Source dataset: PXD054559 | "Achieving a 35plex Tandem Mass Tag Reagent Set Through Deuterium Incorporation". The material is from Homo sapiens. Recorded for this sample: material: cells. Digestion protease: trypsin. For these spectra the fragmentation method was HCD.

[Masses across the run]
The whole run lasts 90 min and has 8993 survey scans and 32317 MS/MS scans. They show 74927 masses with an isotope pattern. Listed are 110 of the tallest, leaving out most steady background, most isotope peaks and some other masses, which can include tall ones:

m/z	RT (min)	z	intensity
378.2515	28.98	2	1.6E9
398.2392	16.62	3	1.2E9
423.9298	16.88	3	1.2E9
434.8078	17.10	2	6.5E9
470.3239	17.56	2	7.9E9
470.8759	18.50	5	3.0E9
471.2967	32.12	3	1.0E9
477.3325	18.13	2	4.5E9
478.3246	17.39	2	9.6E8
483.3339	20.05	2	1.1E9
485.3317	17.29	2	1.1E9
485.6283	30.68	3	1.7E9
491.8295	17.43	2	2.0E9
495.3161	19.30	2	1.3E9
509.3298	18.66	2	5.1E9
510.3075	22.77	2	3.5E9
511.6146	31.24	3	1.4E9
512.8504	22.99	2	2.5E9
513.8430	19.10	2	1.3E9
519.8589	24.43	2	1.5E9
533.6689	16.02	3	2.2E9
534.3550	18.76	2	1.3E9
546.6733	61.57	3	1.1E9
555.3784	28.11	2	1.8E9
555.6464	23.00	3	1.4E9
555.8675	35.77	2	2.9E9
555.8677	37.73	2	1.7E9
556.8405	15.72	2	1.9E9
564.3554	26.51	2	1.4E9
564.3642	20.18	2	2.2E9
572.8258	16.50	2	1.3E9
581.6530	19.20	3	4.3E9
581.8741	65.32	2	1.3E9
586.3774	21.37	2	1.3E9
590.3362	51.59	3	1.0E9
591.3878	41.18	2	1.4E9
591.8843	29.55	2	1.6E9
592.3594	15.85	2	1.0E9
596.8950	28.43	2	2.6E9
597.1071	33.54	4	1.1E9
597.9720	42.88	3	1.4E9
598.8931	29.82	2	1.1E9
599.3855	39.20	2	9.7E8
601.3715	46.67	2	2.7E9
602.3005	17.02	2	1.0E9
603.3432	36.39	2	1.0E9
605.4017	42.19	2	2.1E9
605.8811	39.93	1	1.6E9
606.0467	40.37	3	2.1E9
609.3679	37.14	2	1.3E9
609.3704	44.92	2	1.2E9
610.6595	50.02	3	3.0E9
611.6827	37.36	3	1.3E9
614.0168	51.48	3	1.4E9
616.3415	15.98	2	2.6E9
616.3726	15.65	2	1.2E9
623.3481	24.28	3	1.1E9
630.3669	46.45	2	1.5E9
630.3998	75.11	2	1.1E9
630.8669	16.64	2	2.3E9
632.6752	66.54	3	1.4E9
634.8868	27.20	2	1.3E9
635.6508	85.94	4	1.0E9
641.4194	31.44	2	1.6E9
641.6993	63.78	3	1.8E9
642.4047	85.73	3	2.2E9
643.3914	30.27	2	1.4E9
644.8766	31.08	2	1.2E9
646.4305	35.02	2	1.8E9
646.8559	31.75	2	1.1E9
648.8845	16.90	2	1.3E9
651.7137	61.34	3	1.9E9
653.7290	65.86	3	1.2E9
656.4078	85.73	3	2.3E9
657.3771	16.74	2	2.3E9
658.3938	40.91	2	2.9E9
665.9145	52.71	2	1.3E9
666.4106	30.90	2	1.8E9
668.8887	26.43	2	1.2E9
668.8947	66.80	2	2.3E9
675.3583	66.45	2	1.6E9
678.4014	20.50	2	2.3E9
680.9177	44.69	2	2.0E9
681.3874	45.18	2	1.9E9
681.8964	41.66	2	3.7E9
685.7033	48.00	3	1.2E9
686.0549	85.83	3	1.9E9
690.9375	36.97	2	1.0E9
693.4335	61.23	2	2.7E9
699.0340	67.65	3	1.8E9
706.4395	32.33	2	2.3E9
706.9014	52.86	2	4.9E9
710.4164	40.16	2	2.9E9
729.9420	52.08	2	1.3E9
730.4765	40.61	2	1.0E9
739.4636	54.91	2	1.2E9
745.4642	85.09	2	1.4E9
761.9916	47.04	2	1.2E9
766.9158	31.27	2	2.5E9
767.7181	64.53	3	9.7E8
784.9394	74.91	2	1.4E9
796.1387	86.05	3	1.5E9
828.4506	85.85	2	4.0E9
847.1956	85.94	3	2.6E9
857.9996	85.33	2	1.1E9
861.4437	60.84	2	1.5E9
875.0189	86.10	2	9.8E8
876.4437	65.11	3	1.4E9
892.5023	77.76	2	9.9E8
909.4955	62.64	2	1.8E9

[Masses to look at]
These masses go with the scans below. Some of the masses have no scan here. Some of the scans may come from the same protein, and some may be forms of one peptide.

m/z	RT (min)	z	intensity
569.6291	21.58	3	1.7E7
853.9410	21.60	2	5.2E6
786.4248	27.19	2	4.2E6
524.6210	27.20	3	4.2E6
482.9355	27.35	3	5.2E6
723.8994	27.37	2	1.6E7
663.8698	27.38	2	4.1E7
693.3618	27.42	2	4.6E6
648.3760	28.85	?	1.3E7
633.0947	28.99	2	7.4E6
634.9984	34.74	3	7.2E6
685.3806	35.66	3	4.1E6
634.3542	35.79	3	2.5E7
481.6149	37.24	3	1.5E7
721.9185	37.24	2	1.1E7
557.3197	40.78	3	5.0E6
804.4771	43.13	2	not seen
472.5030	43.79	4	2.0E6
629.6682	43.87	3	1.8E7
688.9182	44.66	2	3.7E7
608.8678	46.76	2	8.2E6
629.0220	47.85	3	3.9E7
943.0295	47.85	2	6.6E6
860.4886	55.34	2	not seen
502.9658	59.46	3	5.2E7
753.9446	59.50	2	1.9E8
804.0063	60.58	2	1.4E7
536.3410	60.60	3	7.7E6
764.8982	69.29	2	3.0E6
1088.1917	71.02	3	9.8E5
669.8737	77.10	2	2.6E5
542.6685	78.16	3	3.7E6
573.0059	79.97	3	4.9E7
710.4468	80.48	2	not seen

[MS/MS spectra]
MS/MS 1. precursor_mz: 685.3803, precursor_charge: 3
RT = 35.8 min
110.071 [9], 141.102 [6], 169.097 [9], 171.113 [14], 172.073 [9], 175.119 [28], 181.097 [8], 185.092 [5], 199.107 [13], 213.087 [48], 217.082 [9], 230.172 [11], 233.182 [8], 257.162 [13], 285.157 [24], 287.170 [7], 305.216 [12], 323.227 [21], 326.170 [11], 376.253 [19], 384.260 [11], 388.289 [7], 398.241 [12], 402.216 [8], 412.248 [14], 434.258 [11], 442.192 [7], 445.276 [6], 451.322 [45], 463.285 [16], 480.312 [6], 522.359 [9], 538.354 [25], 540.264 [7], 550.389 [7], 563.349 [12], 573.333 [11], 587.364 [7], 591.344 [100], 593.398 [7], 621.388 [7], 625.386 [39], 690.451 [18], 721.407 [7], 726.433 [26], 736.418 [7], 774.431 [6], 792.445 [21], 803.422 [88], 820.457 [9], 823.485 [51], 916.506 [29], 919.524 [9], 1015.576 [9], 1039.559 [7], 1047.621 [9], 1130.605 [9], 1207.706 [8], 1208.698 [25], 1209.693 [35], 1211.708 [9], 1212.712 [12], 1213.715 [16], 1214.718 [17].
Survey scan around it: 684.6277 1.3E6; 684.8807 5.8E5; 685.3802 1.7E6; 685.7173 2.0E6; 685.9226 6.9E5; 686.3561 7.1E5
Best match: (tmtpro)-ASQPDLVDTPTSSK(tmtpro) [very strong, 99%]
Protein: Proliferation marker protein Ki-67 (MKI67, P46013)
Marked peaks: internal-TP-CO at 171.11 | internal-TP-H2O at 181.10 | internal-PD-CO at 185.09 | internal-TP at 199.11 | internal-PD at 213.09 | internal-DT at 217.08 | whole tag at 305.22 | internal-PDL at 326.17 | b1 at 376.25 | y5²⁺ at 412.25 | b2-H2O at 445.28 | y1 at 451.32 | b2 at 463.29 | y2 at 538.35 | internal-PDLVD at 540.26 | a3 at 563.35 | b3-H2O at 573.33 | b3 at 591.34 | y3 at 625.39 | y4 at 726.43 | b5 at 803.42 | y5 at 823.49 | b6 at 916.51 | b7 at 1015.58 | y7 at 1039.56 | b8 at 1130.61

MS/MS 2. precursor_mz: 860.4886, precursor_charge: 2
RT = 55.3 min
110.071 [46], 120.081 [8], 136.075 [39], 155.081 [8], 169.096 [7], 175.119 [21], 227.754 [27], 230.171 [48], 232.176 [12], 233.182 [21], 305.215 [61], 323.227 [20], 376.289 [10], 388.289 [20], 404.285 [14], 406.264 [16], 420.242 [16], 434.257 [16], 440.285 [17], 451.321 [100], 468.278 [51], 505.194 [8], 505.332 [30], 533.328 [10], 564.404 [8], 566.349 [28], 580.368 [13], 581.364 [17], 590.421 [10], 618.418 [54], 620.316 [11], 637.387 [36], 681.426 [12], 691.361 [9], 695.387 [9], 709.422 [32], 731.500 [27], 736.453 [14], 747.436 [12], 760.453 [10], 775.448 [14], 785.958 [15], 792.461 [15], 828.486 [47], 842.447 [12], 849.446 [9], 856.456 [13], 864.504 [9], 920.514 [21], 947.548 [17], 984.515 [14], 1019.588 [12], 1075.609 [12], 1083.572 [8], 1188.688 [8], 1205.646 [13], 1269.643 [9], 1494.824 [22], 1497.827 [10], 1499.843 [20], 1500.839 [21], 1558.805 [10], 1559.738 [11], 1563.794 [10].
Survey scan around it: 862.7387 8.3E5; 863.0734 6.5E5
Best match: (tmtpro)-YLGAM(ox)QVADK(tmtpro) [strong, 90%]
Protein: Beta-catenin-like protein 1 (CTNNBL1, Q8WYA6)
Marked peaks: Imm-Y at 136.08 | whole tag at 305.22 | a1 at 440.29 | y1 at 451.32 | b1 at 468.28 | y2 at 566.35 | b2 at 581.36 | y3 at 637.39 | a4 at 681.43 | b4 at 709.42 | y4 at 736.45 | b5-CH4SO at 792.46 | precursor-CH4SO²⁺ at 828.49 | b5 at 856.46 | y5 at 864.50 | b6-CH4SO at 920.51 | y6-CH4SO at 947.55 | b6 at 984.52 | b7-CH4SO at 1019.59 | y8-CH4SO at 1075.61 | b7 at 1083.57 | y9-CH4SO at 1188.69 | b9-CH4SO at 1205.65 | b9 at 1269.64

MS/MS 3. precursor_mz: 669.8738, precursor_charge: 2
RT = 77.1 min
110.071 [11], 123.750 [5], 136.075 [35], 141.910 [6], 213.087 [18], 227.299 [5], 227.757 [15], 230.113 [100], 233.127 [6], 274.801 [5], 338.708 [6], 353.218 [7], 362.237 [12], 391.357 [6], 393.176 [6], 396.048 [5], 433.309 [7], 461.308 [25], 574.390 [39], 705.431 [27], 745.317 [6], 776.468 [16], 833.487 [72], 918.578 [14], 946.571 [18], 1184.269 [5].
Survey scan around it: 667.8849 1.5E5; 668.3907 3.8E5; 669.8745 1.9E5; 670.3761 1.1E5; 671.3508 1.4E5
Best match: (tmtpro)-GVLMAGLYPN [very strong, 99%]
Protein: ATP-dependent RNA helicase DHX30 (DHX30, Q7L2E3)
Marked peaks: Imm-Y at 136.08 | y2-NH3 at 213.09 | y2 at 230.11 | b1 at 362.24 | y3 at 393.18 | a2 at 433.31 | b2 at 461.31 | b3 at 574.39 | b4 at 705.43 | b5 at 776.47 | b6 at 833.49 | a7 at 918.58 | b7 at 946.57

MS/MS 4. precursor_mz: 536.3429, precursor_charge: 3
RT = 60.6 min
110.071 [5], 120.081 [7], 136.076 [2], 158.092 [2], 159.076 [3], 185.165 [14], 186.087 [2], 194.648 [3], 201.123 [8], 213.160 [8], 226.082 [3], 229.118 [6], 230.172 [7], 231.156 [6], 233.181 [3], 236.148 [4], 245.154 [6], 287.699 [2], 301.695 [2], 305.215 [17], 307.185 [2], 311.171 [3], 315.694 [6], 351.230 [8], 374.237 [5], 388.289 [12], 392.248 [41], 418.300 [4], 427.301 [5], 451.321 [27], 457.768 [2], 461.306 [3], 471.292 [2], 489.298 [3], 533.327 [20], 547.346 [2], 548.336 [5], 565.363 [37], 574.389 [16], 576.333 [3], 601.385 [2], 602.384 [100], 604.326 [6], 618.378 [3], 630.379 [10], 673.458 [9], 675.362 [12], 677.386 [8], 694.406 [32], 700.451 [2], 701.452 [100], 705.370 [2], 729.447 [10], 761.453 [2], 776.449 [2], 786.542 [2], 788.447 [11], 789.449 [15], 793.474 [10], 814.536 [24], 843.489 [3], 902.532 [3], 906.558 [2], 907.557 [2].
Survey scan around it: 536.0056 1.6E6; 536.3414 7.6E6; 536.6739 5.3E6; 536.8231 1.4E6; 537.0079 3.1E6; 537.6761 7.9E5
Best match: (tmtpro)-SPIVLVENK(tmtpro) [strong, 90%]
Protein: Protein prenyltransferase alpha subunit repeat-containing protein 1 (PTAR1, Q7Z6K3)
Marked peaks: internal-IV-CO at 185.17 | internal-VE-CO at 201.12 | internal-IV at 213.16 | internal-VE at 229.12 | whole tag at 305.22 | b1 at 392.25 | y1 at 451.32 | a2 at 461.31 | b2-H2O at 471.29 | b2 at 489.30 | y2-NH3 at 548.34 | y2 at 565.36 | a3 at 574.39 | b3 at 602.38 | a4 at 673.46 | y3-NH3 at 677.39 | y3 at 694.41 | b4 at 701.45 | y4-NH3 at 776.45 | a5 at 786.54 | y4 at 793.47 | b5 at 814.54 | y5 at 906.56

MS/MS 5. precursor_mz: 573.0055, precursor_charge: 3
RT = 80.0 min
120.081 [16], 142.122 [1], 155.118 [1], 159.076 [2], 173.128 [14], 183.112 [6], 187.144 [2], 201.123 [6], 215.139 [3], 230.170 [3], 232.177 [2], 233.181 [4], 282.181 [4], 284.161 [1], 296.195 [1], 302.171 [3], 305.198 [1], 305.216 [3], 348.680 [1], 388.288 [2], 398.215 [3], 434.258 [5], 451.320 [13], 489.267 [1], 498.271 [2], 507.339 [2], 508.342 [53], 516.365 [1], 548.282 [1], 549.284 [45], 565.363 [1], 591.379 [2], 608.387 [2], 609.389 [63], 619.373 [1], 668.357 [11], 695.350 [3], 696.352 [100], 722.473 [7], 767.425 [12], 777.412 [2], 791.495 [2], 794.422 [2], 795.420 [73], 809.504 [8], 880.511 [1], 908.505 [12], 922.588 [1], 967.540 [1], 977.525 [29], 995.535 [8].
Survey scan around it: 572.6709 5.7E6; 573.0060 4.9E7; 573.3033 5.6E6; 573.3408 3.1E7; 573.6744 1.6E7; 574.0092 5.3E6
Best match: (tmtpro)-EDFVLSITGK(tmtpro) [very strong, 99%]
Protein: Nuclear factor 1 C-type (NFIC, P08651)
Marked peaks: Imm-F at 120.08 | internal-TG at 159.08 | internal-LS-CO at 173.13 | internal-LS-H2O at 183.11 | internal-IT-CO at 187.14 | internal-LS at 201.12 | internal-IT at 215.14 | internal-SIT-H2O at 284.16 | y3-H2O²⁺ at 296.20 | internal-SIT at 302.17 | y3²⁺ at 305.20 | whole tag at 305.22 | b1 at 434.26 | y1 at 451.32 | y2 at 508.34 | b2 at 549.28 | y3-H2O at 591.38 | y3 at 609.39 | a3 at 668.36 | b3 at 696.35 | y4 at 722.47 | a4 at 767.43 | b4-H2O at 777.41 | y5-H2O at 791.50 | b4 at 795.42 | y5 at 809.50 | a5 at 880.51 | b5 at 908.51 | y6 at 922.59 | a6 at 967.54 | b6-H2O at 977.53 | b6 at 995.54

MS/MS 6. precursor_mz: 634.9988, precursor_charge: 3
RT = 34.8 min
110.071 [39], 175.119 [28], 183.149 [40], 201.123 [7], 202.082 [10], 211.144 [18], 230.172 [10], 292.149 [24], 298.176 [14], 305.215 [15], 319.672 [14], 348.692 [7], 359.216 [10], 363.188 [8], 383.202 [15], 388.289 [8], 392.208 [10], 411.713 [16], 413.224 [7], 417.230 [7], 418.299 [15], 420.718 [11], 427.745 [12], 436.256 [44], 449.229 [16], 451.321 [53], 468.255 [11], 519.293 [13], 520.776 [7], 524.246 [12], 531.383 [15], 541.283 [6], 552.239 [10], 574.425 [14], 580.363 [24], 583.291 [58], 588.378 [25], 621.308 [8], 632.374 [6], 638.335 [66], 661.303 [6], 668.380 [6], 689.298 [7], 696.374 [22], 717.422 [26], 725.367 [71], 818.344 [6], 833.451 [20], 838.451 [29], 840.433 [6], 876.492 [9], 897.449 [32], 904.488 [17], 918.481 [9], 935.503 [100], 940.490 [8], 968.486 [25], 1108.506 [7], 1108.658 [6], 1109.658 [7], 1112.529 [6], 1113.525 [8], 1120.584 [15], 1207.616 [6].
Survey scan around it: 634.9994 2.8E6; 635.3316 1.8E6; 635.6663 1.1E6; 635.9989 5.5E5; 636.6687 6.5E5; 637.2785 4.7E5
Best match: (tmtpro)-MM(ox)LSGGAPLSPQTHR [very strong, 98%]
Protein: Long-chain-fatty-acid--CoA ligase 4 (ACSL4, O60488)
Marked peaks: Imm-H at 110.07 | y1 at 175.12 | internal-PL-CO at 183.15 | internal-LS at 201.12 | internal-SGG at 202.08 | internal-PL at 211.14 | internal-PLS at 298.18 | whole tag at 305.22 | y5²⁺ at 319.67 | y6²⁺ at 363.19 | y3 at 413.22 | b1 at 436.26 | y8²⁺ at 468.26 | b2-CH4SO at 519.29 | y4 at 541.28 | b2 at 583.29 | y5-NH3 at 621.31 | b3-CH4SO at 632.37 | y5 at 638.34 | a3 at 668.38 | b3 at 696.37 | y6 at 725.37 | b6-CH4SO at 833.45 | y7 at 838.45 | b5 at 840.43 | b6 at 897.45 | b7-CH4SO at 904.49 | y8-NH3 at 918.48 | y8 at 935.50 | a7 at 940.49 | b7 at 968.49 | y11 at 1120.58 | y12 at 1207.62

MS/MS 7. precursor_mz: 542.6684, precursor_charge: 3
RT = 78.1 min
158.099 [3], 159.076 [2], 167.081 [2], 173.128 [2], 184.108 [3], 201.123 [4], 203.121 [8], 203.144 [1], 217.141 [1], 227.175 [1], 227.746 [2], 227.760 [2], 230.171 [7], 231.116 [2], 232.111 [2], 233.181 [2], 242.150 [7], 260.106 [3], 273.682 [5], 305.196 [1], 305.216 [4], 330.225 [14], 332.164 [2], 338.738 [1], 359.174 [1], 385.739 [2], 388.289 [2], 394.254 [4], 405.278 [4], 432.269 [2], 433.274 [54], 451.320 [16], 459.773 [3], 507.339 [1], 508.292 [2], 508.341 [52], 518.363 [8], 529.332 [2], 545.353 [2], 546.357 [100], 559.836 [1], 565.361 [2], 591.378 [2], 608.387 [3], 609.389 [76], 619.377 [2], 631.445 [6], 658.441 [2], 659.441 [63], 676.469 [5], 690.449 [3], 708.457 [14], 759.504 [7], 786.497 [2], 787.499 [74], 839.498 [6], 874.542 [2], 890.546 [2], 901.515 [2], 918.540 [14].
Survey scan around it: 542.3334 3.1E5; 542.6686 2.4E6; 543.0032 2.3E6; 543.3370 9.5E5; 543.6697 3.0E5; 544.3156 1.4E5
Best match: (tmtpro)-QLLQMVTGK(tmtpro) [very strong, 99%]
Protein: Sentrin-specific protease 1 (SENP1, Q9P0U3)
Marked peaks: internal-TG at 159.08 | internal-VT-CO at 173.13 | internal-VT at 201.12 | internal-MV-CO at 203.12 | internal-LL at 227.18 | internal-MV at 231.12 | internal-QM-CO at 232.11 | internal-LQ at 242.15 | internal-QM at 260.11 | y3²⁺ at 305.20 | whole tag at 305.22 | internal-MVT at 332.16 | internal-QMV at 359.17 | a1 at 405.28 | b1 at 433.27 | y1 at 451.32 | y2 at 508.34 | a2 at 518.36 | b2-NH3 at 529.33 | b2 at 546.36 | y3-H2O at 591.38 | y3 at 609.39 | a3 at 631.45 | b3 at 659.44 | y4-H2O at 690.45 | y4 at 708.46 | a4 at 759.50 | b4 at 787.50 | y5 at 839.50 | a5 at 890.55 | b5-NH3 at 901.52 | b5 at 918.54

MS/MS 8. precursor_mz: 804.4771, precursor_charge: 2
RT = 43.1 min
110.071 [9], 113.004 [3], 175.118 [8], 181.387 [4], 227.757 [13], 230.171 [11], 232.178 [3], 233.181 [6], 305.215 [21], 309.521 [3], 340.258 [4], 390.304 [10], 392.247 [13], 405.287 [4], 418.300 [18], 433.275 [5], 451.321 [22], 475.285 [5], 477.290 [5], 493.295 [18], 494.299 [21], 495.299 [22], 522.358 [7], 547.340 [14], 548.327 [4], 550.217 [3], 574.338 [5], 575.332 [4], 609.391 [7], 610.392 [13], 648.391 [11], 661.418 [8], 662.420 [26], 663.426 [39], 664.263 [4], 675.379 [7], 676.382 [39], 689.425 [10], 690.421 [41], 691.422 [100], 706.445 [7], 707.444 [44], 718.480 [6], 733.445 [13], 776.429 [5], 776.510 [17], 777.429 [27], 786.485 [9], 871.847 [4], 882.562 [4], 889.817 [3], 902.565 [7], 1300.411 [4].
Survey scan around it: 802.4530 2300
Best match: unassigned

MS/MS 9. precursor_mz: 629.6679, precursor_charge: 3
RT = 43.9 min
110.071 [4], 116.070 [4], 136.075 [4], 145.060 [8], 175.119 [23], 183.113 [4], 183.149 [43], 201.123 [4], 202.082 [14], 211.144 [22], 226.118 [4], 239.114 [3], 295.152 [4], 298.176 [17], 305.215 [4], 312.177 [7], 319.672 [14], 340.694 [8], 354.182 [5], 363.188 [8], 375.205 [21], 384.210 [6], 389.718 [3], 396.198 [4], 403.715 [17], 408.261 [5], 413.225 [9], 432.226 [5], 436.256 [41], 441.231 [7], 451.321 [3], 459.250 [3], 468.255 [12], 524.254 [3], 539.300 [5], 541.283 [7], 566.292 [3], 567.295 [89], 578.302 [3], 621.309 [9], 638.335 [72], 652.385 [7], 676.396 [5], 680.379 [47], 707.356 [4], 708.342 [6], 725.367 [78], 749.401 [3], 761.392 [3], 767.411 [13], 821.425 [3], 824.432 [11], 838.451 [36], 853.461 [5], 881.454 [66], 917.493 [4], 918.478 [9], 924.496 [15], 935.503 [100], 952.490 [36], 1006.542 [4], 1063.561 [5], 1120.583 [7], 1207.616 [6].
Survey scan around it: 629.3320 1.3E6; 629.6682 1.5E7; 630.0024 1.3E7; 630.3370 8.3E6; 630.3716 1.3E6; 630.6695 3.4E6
Relative to scan 6, the neutral mass is about 15.99 Da lighter. Recurring here: scan 6's y5²⁺, y6, y6²⁺, y7, y8, y8²⁺, y11 and y12. Moved by the same mass: that scan's b2 to 567.30, b3 to 680.38, b5 to 824.43, b6 to 881.45, b7 to 952.49.
Best match: (tmtpro)-MMLSGGAPLSPQTHR [very strong, 99%]
Protein: Long-chain-fatty-acid--CoA ligase 4 (ACSL4, O60488)
Marked peaks: Imm-H at 110.07 | internal-SG at 145.06 | y1 at 175.12 | internal-LS-H2O at 183.11 | internal-PL-CO at 183.15 | internal-LS at 201.12 | internal-SGG at 202.08 | internal-PL at 211.14 | internal-PQ at 226.12 | internal-TH at 239.11 | y2-NH3 at 295.15 | internal-PLS at 298.18 | whole tag at 305.22 | y2 at 312.18 | y5²⁺ at 319.67 | y6-H2O²⁺ at 354.18 | y6²⁺ at 363.19 | y3-NH3 at 396.20 | a1 at 408.26 | y3 at 413.23 | b1 at 436.26 | y8-H2O²⁺ at 459.25 | y8²⁺ at 468.26 | y4-NH3 at 524.25 | a2 at 539.30 | y4 at 541.28 | b2 at 567.30 | y5-NH3 at 621.31 | y5 at 638.34 | a3 at 652.39 | b3 at 680.38 | y6-H2O at 707.36 | y6-NH3 at 708.34 | y6 at 725.37 | b4-H2O at 749.40 | b4 at 767.41 | y7-NH3 at 821.43 | b5 at 824.43 | y7 at 838.45 | a6 at 853.46 | b6 at 881.45 | y8-H2O at 917.49 | y8-NH3 at 918.48 | a7 at 924.50 | y8 at 935.50 | b7 at 952.49 | y9 at 1006.54 | y10 at 1063.56 | y11 at 1120.58 | y12 at 1207.62

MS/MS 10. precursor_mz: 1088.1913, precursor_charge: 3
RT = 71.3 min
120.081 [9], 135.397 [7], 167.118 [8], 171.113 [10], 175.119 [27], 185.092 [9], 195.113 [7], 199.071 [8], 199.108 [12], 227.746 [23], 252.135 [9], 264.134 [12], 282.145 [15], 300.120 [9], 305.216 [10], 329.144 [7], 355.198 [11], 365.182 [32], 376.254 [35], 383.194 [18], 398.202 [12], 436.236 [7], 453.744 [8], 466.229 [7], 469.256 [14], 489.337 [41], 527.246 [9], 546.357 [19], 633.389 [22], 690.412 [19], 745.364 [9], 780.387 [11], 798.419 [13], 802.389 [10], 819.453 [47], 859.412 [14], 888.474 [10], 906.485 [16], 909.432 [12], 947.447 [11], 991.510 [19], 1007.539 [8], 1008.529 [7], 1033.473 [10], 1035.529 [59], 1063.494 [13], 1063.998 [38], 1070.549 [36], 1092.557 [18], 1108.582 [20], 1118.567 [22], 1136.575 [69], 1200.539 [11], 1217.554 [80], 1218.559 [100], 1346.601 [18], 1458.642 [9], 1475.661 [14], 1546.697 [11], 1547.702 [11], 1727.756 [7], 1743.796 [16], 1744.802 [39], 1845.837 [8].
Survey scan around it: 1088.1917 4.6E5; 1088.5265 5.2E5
Best match: (tmtpro)-AIGSGESETPPSTPTAQEPSSSGGFEFFR as its M+1 isotope [moderate, 65%] / (tmtpro)-AIGSGESETPPSTPTAQ(deam)EPSSSGGFEFFR [very weak, 25%]
A deamidated peptide is hard to tell from a heavier isotope of the unmodified one.
Protein: Guanine nucleotide exchange factor subunit RIC1 (RIC1, Q4ADV7)
Marked peaks (best match): Imm-F at 120.08 | internal-PP-CO at 167.12 | internal-IG at 171.11 | y1 at 175.12 | internal-PS at 185.09 | internal-PP at 195.11 | internal-TP at 199.11 | internal-PPS-H2O at 264.13 | internal-PPS at 282.15 | whole tag at 305.22 | internal-AQE at 329.14 | b1 at 376.25 | internal-TPPS at 383.19 | internal-PTAQ at 398.20 | y3 at 469.26 | b2 at 489.34 | internal-PTAQE at 527.25 | b3 at 546.36 | b4 at 633.39 | b5 at 690.41 | y5 at 745.36 | y6 at 802.39 | b6 at 819.45 | y7 at 859.41 | b7-H2O at 888.47 | b7 at 906.49 | a8 at 1007.54 | y9 at 1033.47 | b8 at 1035.53 | y20²⁺ at 1063.49 | y20²⁺+i at 1064.00 | a9 at 1108.58 | b9-H2O at 1118.57 | b9 at 1136.58 | y11-NH3 at 1200.54 | y11 at 1217.55 | y11+i at 1218.56 | y12 at 1346.60 | y16 at 1743.80 | y16+i at 1744.80

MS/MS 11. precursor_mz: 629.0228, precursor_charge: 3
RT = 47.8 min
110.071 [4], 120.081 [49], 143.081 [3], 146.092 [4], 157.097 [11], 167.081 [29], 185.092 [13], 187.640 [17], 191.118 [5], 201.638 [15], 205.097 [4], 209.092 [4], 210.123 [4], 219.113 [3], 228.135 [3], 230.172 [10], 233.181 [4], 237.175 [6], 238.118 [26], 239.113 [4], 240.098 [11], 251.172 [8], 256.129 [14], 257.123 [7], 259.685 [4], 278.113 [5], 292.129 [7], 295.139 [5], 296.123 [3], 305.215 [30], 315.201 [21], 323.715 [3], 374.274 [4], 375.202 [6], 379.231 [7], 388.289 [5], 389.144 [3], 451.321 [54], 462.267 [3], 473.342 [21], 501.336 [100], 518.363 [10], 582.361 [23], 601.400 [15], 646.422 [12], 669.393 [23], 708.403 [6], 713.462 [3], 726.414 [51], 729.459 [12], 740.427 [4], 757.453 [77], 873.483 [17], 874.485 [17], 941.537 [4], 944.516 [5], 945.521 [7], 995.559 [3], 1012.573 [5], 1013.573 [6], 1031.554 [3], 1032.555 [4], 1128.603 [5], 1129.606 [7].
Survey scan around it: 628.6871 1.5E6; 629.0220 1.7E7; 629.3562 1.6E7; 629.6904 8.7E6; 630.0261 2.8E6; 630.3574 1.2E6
Best match: (tmtpro)-PVQQPSAFGSMK(tmtpro) [very strong, 99%]
Protein: Glycogen synthase kinase-3 beta (GSK3B, P49841)
Marked peaks: Imm-F at 120.08 | internal-PS-CO at 157.10 | internal-PS-H2O at 167.08 | internal-PS at 185.09 | internal-AF-CO at 191.12 | internal-FG at 205.10 | internal-AF at 219.11 | internal-VQ at 228.14 | internal-PSA-H2O at 238.12 | internal-PSA at 256.13 | internal-QQ at 257.12 | internal-FGS at 292.13 | whole tag at 305.22 | a1 at 374.27 | y1 at 451.32 | a2 at 473.34 | b2 at 501.34 | y2 at 582.36 | a3 at 601.40 | y3 at 669.39 | y4-H2O at 708.40 | y4 at 726.41 | a4 at 729.46 | b4-NH3 at 740.43 | b4 at 757.45 | y5 at 873.48 | y5+i at 874.49 | b6 at 941.54 | y6 at 944.52 | b7 at 1012.57 | b7+i at 1013.57 | y7 at 1031.55 | y8 at 1128.60 | y8+i at 1129.61

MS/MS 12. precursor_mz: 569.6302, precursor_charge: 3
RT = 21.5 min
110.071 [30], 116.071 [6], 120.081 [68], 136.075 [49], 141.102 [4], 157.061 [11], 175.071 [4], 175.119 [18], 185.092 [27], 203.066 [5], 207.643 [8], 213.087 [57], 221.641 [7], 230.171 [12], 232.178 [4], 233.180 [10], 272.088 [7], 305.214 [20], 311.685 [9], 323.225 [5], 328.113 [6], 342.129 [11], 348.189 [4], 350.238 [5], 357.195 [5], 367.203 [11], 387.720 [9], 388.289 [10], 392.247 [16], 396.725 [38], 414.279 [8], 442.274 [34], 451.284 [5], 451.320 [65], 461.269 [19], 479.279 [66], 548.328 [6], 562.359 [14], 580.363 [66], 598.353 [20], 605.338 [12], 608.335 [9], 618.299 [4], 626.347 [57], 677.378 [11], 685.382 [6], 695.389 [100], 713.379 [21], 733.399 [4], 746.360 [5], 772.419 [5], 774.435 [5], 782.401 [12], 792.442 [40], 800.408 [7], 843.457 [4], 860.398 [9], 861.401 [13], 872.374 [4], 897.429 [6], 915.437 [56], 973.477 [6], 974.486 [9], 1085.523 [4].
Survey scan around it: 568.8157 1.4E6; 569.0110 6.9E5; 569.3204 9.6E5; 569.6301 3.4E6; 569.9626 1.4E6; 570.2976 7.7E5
Best match: (tmtpro)-SSFSSDPDEK(tmtpro) [very strong, 99%]
Protein: Proliferation marker protein Ki-67 (MKI67, P46013)
Marked peaks: Imm-F at 120.08 | internal-SS-H2O at 157.06 | internal-SS at 175.07 | internal-DP-CO at 185.09 | internal-SD at 203.07 | internal-DP at 213.09 | whole tag at 305.21 | internal-DPD at 328.11 | internal-PDE at 342.13 | y4-H2O²⁺ at 387.72 | b1 at 392.25 | y4²⁺ at 396.73 | a2 at 451.28 | y1 at 451.32 | b2-H2O at 461.27 | b2 at 479.28 | y2 at 580.36 | a3 at 598.35 | b3-H2O at 608.34 | b3 at 626.35 | y3-H2O at 677.38 | a4 at 685.38 | y3 at 695.39 | b4 at 713.38 | a5 at 772.42 | y4-H2O at 774.44 | b5-H2O at 782.40 | y4 at 792.44 | b5 at 800.41 | b6-H2O at 897.43 | b6 at 915.44

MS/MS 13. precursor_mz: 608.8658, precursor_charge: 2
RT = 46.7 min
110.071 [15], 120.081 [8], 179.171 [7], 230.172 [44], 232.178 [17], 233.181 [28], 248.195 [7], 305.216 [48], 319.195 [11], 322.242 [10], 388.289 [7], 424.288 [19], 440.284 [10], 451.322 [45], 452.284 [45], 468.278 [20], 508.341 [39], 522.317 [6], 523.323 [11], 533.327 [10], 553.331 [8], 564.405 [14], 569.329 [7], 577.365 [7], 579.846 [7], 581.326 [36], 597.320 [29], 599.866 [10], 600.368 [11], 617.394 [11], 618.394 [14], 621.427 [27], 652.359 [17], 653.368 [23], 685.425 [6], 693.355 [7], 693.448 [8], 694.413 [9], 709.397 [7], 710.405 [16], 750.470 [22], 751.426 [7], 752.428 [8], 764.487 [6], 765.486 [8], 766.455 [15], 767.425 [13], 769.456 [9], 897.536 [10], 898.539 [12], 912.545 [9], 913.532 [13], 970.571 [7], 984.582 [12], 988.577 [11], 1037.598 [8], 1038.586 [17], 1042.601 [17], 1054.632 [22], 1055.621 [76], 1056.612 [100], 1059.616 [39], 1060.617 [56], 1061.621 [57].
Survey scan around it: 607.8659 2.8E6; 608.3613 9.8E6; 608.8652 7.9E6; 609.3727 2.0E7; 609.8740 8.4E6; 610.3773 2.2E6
Best match: none found

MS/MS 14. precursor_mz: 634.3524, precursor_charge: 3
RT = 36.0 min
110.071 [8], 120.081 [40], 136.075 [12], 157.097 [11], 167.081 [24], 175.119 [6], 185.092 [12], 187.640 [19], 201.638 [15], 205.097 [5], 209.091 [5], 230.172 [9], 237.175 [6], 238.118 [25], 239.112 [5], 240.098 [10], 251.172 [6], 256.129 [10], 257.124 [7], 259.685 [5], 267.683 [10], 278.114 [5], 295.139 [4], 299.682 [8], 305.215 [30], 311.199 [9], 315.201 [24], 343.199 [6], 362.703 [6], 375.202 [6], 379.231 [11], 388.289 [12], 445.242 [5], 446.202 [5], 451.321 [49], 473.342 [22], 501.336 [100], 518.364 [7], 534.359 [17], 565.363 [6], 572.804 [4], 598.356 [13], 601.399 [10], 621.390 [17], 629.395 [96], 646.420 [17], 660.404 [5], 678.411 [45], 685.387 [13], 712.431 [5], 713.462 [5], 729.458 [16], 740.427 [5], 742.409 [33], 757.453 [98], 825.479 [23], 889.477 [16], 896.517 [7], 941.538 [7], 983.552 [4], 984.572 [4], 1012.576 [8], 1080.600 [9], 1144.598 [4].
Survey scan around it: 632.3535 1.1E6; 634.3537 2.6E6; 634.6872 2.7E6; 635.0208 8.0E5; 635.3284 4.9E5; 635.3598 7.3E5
Against scan 11, this peptide measures about 15.99 Da heavier. Recurring here: that scan's b2, b4, b6, b7 and y1. Shifted by that mass: that scan's y2 to 598.36, y3 to 685.39, y4 to 742.41, y5 to 889.48, y8 to 1144.60.
Best match: (tmtpro)-PVQQPSAFGSM(ox)K(tmtpro) [very strong, 99%]
Protein: Glycogen synthase kinase-3 beta (GSK3B, P49841)
Marked peaks: Imm-F at 120.08 | internal-PS-CO at 157.10 | internal-PS-H2O at 167.08 | internal-PS at 185.09 | internal-FG at 205.10 | internal-PSA-H2O at 238.12 | internal-PSA at 256.13 | internal-QQ at 257.12 | y2-CH4SO²⁺ at 267.68 | y2²⁺ at 299.68 | whole tag at 305.22 | y3-CH4SO²⁺ at 311.20 | y3²⁺ at 343.20 | y4-H2O²⁺ at 362.70 | y5²⁺ at 445.24 | y1 at 451.32 | a2 at 473.34 | b2 at 501.34 | y2-CH4SO at 534.36 | y8²⁺ at 572.80 | y2 at 598.36 | a3 at 601.40 | y3-CH4SO at 621.39 | b3 at 629.40 | y4-CH4SO at 678.41 | y3 at 685.39 | a4 at 729.46 | b4-NH3 at 740.43 | y4 at 742.41 | b4 at 757.45 | y5-CH4SO at 825.48 | y5 at 889.48 | y6-CH4SO at 896.52 | b6 at 941.54 | y7-CH4SO at 983.55 | b7 at 1012.58 | y8-CH4SO at 1080.60 | y8 at 1144.60

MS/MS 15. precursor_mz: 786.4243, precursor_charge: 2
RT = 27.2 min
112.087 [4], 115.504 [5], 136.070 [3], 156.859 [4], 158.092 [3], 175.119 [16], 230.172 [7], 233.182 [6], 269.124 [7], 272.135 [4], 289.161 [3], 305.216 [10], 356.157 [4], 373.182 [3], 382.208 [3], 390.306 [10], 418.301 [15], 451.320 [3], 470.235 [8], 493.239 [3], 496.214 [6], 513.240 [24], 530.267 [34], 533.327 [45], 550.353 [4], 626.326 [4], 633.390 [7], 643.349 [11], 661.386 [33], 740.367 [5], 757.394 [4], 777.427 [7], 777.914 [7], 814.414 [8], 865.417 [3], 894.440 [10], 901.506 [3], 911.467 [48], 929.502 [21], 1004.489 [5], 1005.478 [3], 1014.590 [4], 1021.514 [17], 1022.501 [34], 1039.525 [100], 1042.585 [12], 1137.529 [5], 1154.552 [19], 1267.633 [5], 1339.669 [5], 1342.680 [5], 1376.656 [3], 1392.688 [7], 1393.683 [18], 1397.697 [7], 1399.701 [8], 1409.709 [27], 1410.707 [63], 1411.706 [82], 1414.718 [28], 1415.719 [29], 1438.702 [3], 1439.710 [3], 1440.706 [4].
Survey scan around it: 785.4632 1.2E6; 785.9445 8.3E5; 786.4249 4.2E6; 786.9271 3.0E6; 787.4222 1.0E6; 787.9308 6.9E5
Best match: (tmtpro)-LDQPGNLPGSNR [very strong, 99%]
Protein: Proliferation marker protein Ki-67 (MKI67, P46013)
Marked peaks: Imm-R-NH3 at 112.09 | y1-NH3 at 158.09 | y1 at 175.12 | internal-PGN at 269.12 | y2-NH3 at 272.14 | y2 at 289.16 | whole tag at 305.22 | internal-PGSN at 356.16 | internal-PGNL at 382.21 | a1 at 390.31 | b1 at 418.30 | y5-NH3 at 513.24 | y5 at 530.27 | b2 at 533.33 | y6-NH3 at 626.33 | a3 at 633.39 | y6 at 643.35 | b3 at 661.39 | y7-NH3 at 740.37 | y7 at 757.39 | precursor-H2O²⁺ at 777.43 | precursor-NH3²⁺ at 777.91 | y8 at 814.41 | y9-NH3 at 894.44 | a6 at 901.51 | y9 at 911.47 | b6 at 929.50 | a7 at 1014.59 | y10-H2O at 1021.51 | y10-NH3 at 1022.50 | y10 at 1039.53 | b7 at 1042.59 | y11-NH3 at 1137.53 | y11 at 1154.55

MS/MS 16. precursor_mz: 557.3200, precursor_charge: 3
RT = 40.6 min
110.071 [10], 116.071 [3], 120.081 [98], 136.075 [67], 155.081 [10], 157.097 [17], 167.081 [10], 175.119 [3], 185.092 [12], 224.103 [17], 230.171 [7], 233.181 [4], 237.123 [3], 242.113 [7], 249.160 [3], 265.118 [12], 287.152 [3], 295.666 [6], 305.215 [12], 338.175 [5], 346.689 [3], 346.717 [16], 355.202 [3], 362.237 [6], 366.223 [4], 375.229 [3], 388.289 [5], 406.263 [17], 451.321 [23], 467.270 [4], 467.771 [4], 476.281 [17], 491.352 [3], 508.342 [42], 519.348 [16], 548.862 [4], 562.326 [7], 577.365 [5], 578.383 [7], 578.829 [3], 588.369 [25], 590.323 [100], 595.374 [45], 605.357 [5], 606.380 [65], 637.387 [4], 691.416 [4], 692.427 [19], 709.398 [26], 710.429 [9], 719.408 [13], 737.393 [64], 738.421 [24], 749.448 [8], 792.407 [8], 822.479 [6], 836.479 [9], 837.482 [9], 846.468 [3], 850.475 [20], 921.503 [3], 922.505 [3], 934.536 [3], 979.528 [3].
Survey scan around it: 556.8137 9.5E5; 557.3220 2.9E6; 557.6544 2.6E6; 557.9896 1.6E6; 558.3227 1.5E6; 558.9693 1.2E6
Best match: (tmtpro)-TLSMPSGPSGK(tmtpro) [very strong, 99%]
Protein: Guanine nucleotide exchange factor subunit RIC1 (RIC1, Q4ADV7)
Marked peaks: internal-PSG-H2O at 224.10 | internal-PSG at 242.11 | whole tag at 305.22 | y4²⁺ at 346.72 | y5-H2O²⁺ at 366.22 | y5²⁺ at 375.23 | b1 at 406.26 | y1 at 451.32 | y7²⁺ at 467.27 | y7²⁺+i at 467.77 | a2 at 491.35 | y2 at 508.34 | b2 at 519.35 | y3-H2O at 577.37 | a3 at 578.38 | b3-H2O at 588.37 | y3 at 595.37 | b3 at 606.38 | y4 at 692.43 | b4-H2O at 719.41 | y5 at 749.45 | y6 at 836.48 | y6+i at 837.48 | b6 at 921.50 | b6+i at 922.51

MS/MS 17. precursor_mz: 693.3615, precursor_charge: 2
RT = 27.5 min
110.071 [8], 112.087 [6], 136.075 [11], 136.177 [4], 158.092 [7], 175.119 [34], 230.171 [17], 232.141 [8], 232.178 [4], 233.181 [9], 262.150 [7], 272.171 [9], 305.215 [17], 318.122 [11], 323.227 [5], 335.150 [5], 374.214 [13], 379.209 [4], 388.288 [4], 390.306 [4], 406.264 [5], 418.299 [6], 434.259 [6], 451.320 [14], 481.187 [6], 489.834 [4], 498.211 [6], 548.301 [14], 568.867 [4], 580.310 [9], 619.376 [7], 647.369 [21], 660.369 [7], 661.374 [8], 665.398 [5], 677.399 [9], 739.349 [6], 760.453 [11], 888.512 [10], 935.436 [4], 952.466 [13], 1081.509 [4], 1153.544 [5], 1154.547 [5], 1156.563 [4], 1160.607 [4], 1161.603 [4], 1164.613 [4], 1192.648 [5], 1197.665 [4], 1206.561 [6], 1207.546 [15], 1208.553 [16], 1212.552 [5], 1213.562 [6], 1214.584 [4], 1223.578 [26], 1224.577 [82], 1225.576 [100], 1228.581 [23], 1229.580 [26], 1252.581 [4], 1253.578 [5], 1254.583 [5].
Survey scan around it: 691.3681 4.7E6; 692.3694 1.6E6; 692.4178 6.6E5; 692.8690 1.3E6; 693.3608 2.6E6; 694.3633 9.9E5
Best match: (tmtpro)-ENVLQYC(cam)R [very strong, 99%]
Protein: Proliferation marker protein Ki-67 (MKI67, P46013)
Marked peaks: Imm-R-NH3 at 112.09 | Imm-Y at 136.08 | y1-NH3 at 158.09 | y1 at 175.12 | whole tag at 305.22 | y2-NH3 at 318.12 | y2 at 335.15 | a1 at 406.26 | b1 at 434.26 | y3-NH3 at 481.19 | y3 at 498.21 | b2 at 548.30 | a3 at 619.38 | b3 at 647.37 | y5 at 739.35 | b4 at 760.45 | b5 at 888.51 | y7-NH3 at 935.44 | y7 at 952.47

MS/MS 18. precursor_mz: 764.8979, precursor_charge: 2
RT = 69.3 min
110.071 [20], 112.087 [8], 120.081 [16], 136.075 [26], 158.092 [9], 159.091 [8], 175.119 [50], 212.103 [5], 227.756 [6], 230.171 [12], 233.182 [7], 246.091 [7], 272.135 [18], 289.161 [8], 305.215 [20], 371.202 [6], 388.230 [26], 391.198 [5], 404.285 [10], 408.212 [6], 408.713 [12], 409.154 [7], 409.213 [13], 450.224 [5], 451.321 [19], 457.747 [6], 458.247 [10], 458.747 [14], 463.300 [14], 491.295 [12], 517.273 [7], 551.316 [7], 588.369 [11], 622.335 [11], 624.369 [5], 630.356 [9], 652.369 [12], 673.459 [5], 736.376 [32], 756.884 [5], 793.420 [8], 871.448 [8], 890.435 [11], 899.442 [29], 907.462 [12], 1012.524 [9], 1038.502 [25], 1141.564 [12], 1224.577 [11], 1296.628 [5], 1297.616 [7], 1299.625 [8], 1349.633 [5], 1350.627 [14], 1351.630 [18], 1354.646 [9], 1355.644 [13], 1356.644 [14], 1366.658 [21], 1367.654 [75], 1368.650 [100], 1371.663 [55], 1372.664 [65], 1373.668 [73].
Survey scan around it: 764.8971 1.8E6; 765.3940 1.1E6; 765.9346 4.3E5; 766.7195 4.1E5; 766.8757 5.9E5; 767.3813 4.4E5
Best match: (tmtpro)-WMNYLEVNR [very strong, 99%]
Protein: Long-chain-fatty-acid--CoA ligase 4 (ACSL4, O60488)
Marked peaks: Imm-R-NH3 at 112.09 | Imm-Y at 136.08 | y1-NH3 at 158.09 | Imm-W at 159.09 | y1 at 175.12 | y2-NH3 at 272.14 | y2 at 289.16 | whole tag at 305.22 | y3-NH3 at 371.20 | y3 at 388.23 | internal-NYL at 391.20 | internal-MNY at 409.15 | a1 at 463.30 | b1 at 491.30 | y4 at 517.27 | b2 at 622.34 | y5 at 630.36 | b3 at 736.38 | y6 at 793.42 | a4 at 871.45 | y7-NH3 at 890.44 | b4 at 899.44 | y7 at 907.46 | b5 at 1012.52 | y8 at 1038.50 | b6 at 1141.56

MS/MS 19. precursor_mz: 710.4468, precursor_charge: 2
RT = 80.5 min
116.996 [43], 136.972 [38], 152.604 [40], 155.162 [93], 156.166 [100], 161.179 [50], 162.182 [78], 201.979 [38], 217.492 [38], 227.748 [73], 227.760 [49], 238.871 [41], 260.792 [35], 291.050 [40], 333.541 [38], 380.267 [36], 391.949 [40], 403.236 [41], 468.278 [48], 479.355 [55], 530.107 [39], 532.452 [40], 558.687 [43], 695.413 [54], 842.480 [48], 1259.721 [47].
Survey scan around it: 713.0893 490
Best match: not identified

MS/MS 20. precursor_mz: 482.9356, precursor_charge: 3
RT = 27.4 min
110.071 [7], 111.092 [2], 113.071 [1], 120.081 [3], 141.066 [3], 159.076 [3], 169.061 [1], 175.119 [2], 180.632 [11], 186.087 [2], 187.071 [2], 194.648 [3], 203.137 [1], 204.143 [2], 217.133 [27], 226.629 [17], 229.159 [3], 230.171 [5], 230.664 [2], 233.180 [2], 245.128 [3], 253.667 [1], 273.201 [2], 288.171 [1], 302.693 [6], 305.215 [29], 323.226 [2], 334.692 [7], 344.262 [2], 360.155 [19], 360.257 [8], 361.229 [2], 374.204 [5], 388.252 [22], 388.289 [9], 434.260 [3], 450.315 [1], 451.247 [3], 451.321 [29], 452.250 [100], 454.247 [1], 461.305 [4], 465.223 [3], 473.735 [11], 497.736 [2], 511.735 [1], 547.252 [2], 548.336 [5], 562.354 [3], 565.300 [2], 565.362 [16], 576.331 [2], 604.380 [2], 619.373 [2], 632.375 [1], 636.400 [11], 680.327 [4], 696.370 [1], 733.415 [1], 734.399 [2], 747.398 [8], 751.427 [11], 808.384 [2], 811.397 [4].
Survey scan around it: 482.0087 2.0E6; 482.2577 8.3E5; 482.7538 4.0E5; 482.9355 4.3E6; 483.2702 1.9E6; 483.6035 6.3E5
Best match: (tmtpro)-M(ox)PFDANK(tmtpro) [very strong, 99%]
Protein: Beta-catenin-like protein 1 (CTNNBL1, Q8WYA6)
Marked peaks: Imm-F at 120.08 | internal-DA-CO at 159.08 | internal-AN at 186.09 | internal-DA at 187.07 | internal-PF-CO at 217.13 | internal-PF at 245.13 | whole tag at 305.22 | internal-PFD at 360.16 | y1 at 451.32 | b1 at 452.25 | y2-NH3 at 548.34 | y2 at 565.36 | y3-NH3 at 619.37 | b3-CH4SO at 632.38 | y3 at 636.40 | b3 at 696.37 | y4-H2O at 733.42 | y4-NH3 at 734.40 | b4-CH4SO at 747.40 | y4 at 751.43 | b4 at 811.40

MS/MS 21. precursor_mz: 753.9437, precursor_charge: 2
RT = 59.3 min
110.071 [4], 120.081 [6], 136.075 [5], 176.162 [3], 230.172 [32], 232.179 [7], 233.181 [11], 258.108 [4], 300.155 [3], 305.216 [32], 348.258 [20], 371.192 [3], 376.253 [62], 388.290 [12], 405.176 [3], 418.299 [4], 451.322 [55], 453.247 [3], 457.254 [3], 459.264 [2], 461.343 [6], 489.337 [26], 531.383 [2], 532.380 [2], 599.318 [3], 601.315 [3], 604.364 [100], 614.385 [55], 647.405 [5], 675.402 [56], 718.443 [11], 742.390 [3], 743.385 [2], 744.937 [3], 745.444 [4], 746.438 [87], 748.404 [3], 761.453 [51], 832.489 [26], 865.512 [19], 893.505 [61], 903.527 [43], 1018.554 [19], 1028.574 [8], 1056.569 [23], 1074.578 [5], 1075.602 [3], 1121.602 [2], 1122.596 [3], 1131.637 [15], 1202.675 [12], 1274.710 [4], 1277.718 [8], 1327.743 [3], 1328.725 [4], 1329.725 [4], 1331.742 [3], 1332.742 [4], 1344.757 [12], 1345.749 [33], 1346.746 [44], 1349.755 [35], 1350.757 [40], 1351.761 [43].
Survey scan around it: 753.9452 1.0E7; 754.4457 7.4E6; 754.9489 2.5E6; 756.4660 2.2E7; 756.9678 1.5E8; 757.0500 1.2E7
Best match: (tmtpro)-ALDAAFYK(tmtpro) [very strong, 99%]
Protein: RNA-binding protein RO60 (RO60, P10155)
Marked peaks: Imm-F at 120.08 | Imm-Y at 136.08 | internal-DAA at 258.11 | internal-LDA at 300.16 | whole tag at 305.22 | a1 at 348.26 | internal-LDAA at 371.19 | b1 at 376.25 | internal-DAAF at 405.18 | y1 at 451.32 | a2 at 461.34 | b2 at 489.34 | b3 at 604.36 | y2 at 614.39 | a4 at 647.41 | b4 at 675.40 | a5 at 718.44 | precursor-H2O²⁺ at 744.94 | precursor-H2O²⁺+i at 745.44 | b5 at 746.44 | y3 at 761.45 | y4 at 832.49 | a6 at 865.51 | b6 at 893.51 | y5 at 903.53 | y6 at 1018.55 | a7 at 1028.57 | b7 at 1056.57 | y7 at 1131.64

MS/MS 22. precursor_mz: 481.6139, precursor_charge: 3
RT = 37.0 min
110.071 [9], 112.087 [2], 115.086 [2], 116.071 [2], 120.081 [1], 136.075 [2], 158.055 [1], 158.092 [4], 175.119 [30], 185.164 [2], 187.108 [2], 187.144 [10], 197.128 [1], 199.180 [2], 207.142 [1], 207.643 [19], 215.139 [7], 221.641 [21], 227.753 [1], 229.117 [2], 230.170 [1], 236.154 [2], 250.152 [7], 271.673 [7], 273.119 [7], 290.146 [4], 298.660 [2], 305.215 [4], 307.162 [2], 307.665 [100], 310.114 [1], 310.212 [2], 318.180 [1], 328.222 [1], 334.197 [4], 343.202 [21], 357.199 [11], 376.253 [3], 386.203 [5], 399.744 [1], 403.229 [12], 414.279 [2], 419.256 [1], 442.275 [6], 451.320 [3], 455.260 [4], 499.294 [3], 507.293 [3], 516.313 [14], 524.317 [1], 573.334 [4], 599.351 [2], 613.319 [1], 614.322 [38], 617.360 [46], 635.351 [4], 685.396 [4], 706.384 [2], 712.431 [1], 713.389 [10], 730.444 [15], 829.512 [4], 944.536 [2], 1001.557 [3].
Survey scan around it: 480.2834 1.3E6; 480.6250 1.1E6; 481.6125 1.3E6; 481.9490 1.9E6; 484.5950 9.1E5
Best match: (tmtpro)-HGDVITIIDR [very strong, 99%]
Protein: Proliferation marker protein Ki-67 (MKI67, P46013)
Marked peaks: Imm-H at 110.07 | Imm-R-NH3 at 112.09 | y1-NH3 at 158.09 | y1 at 175.12 | internal-IT-CO at 187.14 | internal-IT-H2O at 197.13 | internal-IT at 215.14 | b1²⁺ at 221.64 | internal-ID at 229.12 | b2²⁺ at 250.15 | y2-NH3 at 273.12 | y2 at 290.15 | b3-H2O²⁺ at 298.66 | whole tag at 305.22 | b3²⁺ at 307.67 | internal-ITI-H2O at 310.21 | internal-ITI at 328.22 | b4²⁺ at 357.20 | y3-NH3 at 386.20 | y3 at 403.23 | a1 at 414.28 | b1 at 442.28 | b6-H2O²⁺ at 455.26 | b2 at 499.29 | y4 at 516.31 | y5-H2O at 599.35 | b3 at 614.32 | y5 at 617.36 | a4 at 685.40 | y6-H2O at 712.43 | b4 at 713.39 | y6 at 730.44 | y7 at 829.51 | y8 at 944.54 | y9 at 1001.56

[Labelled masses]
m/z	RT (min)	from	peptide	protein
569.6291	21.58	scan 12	(tmtpro)-SSFSSDPDEK(tmtpro)	MKI67
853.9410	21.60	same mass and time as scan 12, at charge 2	(tmtpro)-SSFSSDPDEK(tmtpro)	MKI67
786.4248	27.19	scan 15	(tmtpro)-LDQPGNLPGSNR	MKI67
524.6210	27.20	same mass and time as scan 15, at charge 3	(tmtpro)-LDQPGNLPGSNR	MKI67
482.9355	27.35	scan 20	(tmtpro)-M(ox)PFDANK(tmtpro)	CTNNBL1
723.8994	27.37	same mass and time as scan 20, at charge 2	(tmtpro)-M(ox)PFDANK(tmtpro)	CTNNBL1
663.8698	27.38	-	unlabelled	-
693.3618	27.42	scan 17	(tmtpro)-ENVLQYC(cam)R	MKI67
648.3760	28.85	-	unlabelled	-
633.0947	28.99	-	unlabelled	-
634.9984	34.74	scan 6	(tmtpro)-MM(ox)LSGGAPLSPQTHR	ACSL4
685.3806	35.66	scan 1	(tmtpro)-ASQPDLVDTPTSSK(tmtpro)	MKI67
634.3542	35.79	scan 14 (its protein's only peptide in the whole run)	(tmtpro)-PVQQPSAFGSM(ox)K(tmtpro)	GSK3B (rests on one peptide)
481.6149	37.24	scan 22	(tmtpro)-HGDVITIIDR	MKI67
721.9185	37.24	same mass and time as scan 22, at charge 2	(tmtpro)-HGDVITIIDR	MKI67
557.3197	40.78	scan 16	(tmtpro)-TLSMPSGPSGK(tmtpro)	RIC1
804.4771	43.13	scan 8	unlabelled	-
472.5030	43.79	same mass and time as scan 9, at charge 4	(tmtpro)-MMLSGGAPLSPQTHR	ACSL4
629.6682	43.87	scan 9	(tmtpro)-MMLSGGAPLSPQTHR	ACSL4
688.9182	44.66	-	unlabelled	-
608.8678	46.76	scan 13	unlabelled	-
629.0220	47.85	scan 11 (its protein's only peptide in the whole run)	(tmtpro)-PVQQPSAFGSMK(tmtpro)	GSK3B (rests on one peptide)
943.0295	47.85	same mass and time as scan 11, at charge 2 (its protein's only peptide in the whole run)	(tmtpro)-PVQQPSAFGSMK(tmtpro)	GSK3B (rests on one peptide)
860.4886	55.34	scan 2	(tmtpro)-YLGAM(ox)QVADK(tmtpro)	CTNNBL1
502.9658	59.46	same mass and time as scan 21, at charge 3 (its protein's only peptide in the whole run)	(tmtpro)-ALDAAFYK(tmtpro)	RO60 (rests on one peptide)
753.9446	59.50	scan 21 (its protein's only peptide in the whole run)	(tmtpro)-ALDAAFYK(tmtpro)	RO60 (rests on one peptide)
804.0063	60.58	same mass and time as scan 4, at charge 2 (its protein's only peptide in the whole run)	(tmtpro)-SPIVLVENK(tmtpro)	PTAR1 (rests on one peptide)
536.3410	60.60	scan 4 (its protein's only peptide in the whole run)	(tmtpro)-SPIVLVENK(tmtpro)	PTAR1 (rests on one peptide)
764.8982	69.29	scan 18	(tmtpro)-WMNYLEVNR	ACSL4
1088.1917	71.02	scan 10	(tmtpro)-AIGSGESETPPSTPTAQEPSSSGGFEFFR as its M+1 isotope (uncertain)	RIC1
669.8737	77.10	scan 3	(tmtpro)-GVLMAGLYPN	DHX30
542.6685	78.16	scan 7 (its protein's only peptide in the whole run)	(tmtpro)-QLLQMVTGK(tmtpro)	SENP1 (rests on one peptide)
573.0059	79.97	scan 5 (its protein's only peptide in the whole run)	(tmtpro)-EDFVLSITGK(tmtpro)	NFIC (rests on one peptide)
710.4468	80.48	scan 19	unlabelled	-

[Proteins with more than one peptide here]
- Scans 1, 12, 15, 17 and 22: 5 peptides of Proliferation marker protein Ki-67 (MKI67, P46013). These scans cover residues 84-93, 127-136, 255-262, 1739-1752 and 1806-1817 of its 3256 residues.
- Scans 2 and 20: 2 peptides of Beta-catenin-like protein 1 (CTNNBL1, Q8WYA6). These scans cover residues 253-259 and 448-457 of its 563 residues.
- Scans 6, 9 and 18: 2 peptides of Long-chain-fatty-acid--CoA ligase 4 (ACSL4, O60488). These scans cover residues 125-133 and 438-452 of its 711 residues.
- Scans 10 and 16: 2 peptides of Guanine nucleotide exchange factor subunit RIC1 (RIC1, Q4ADV7). These scans cover residues 984-1012 and 1035-1045 of its 1423 residues.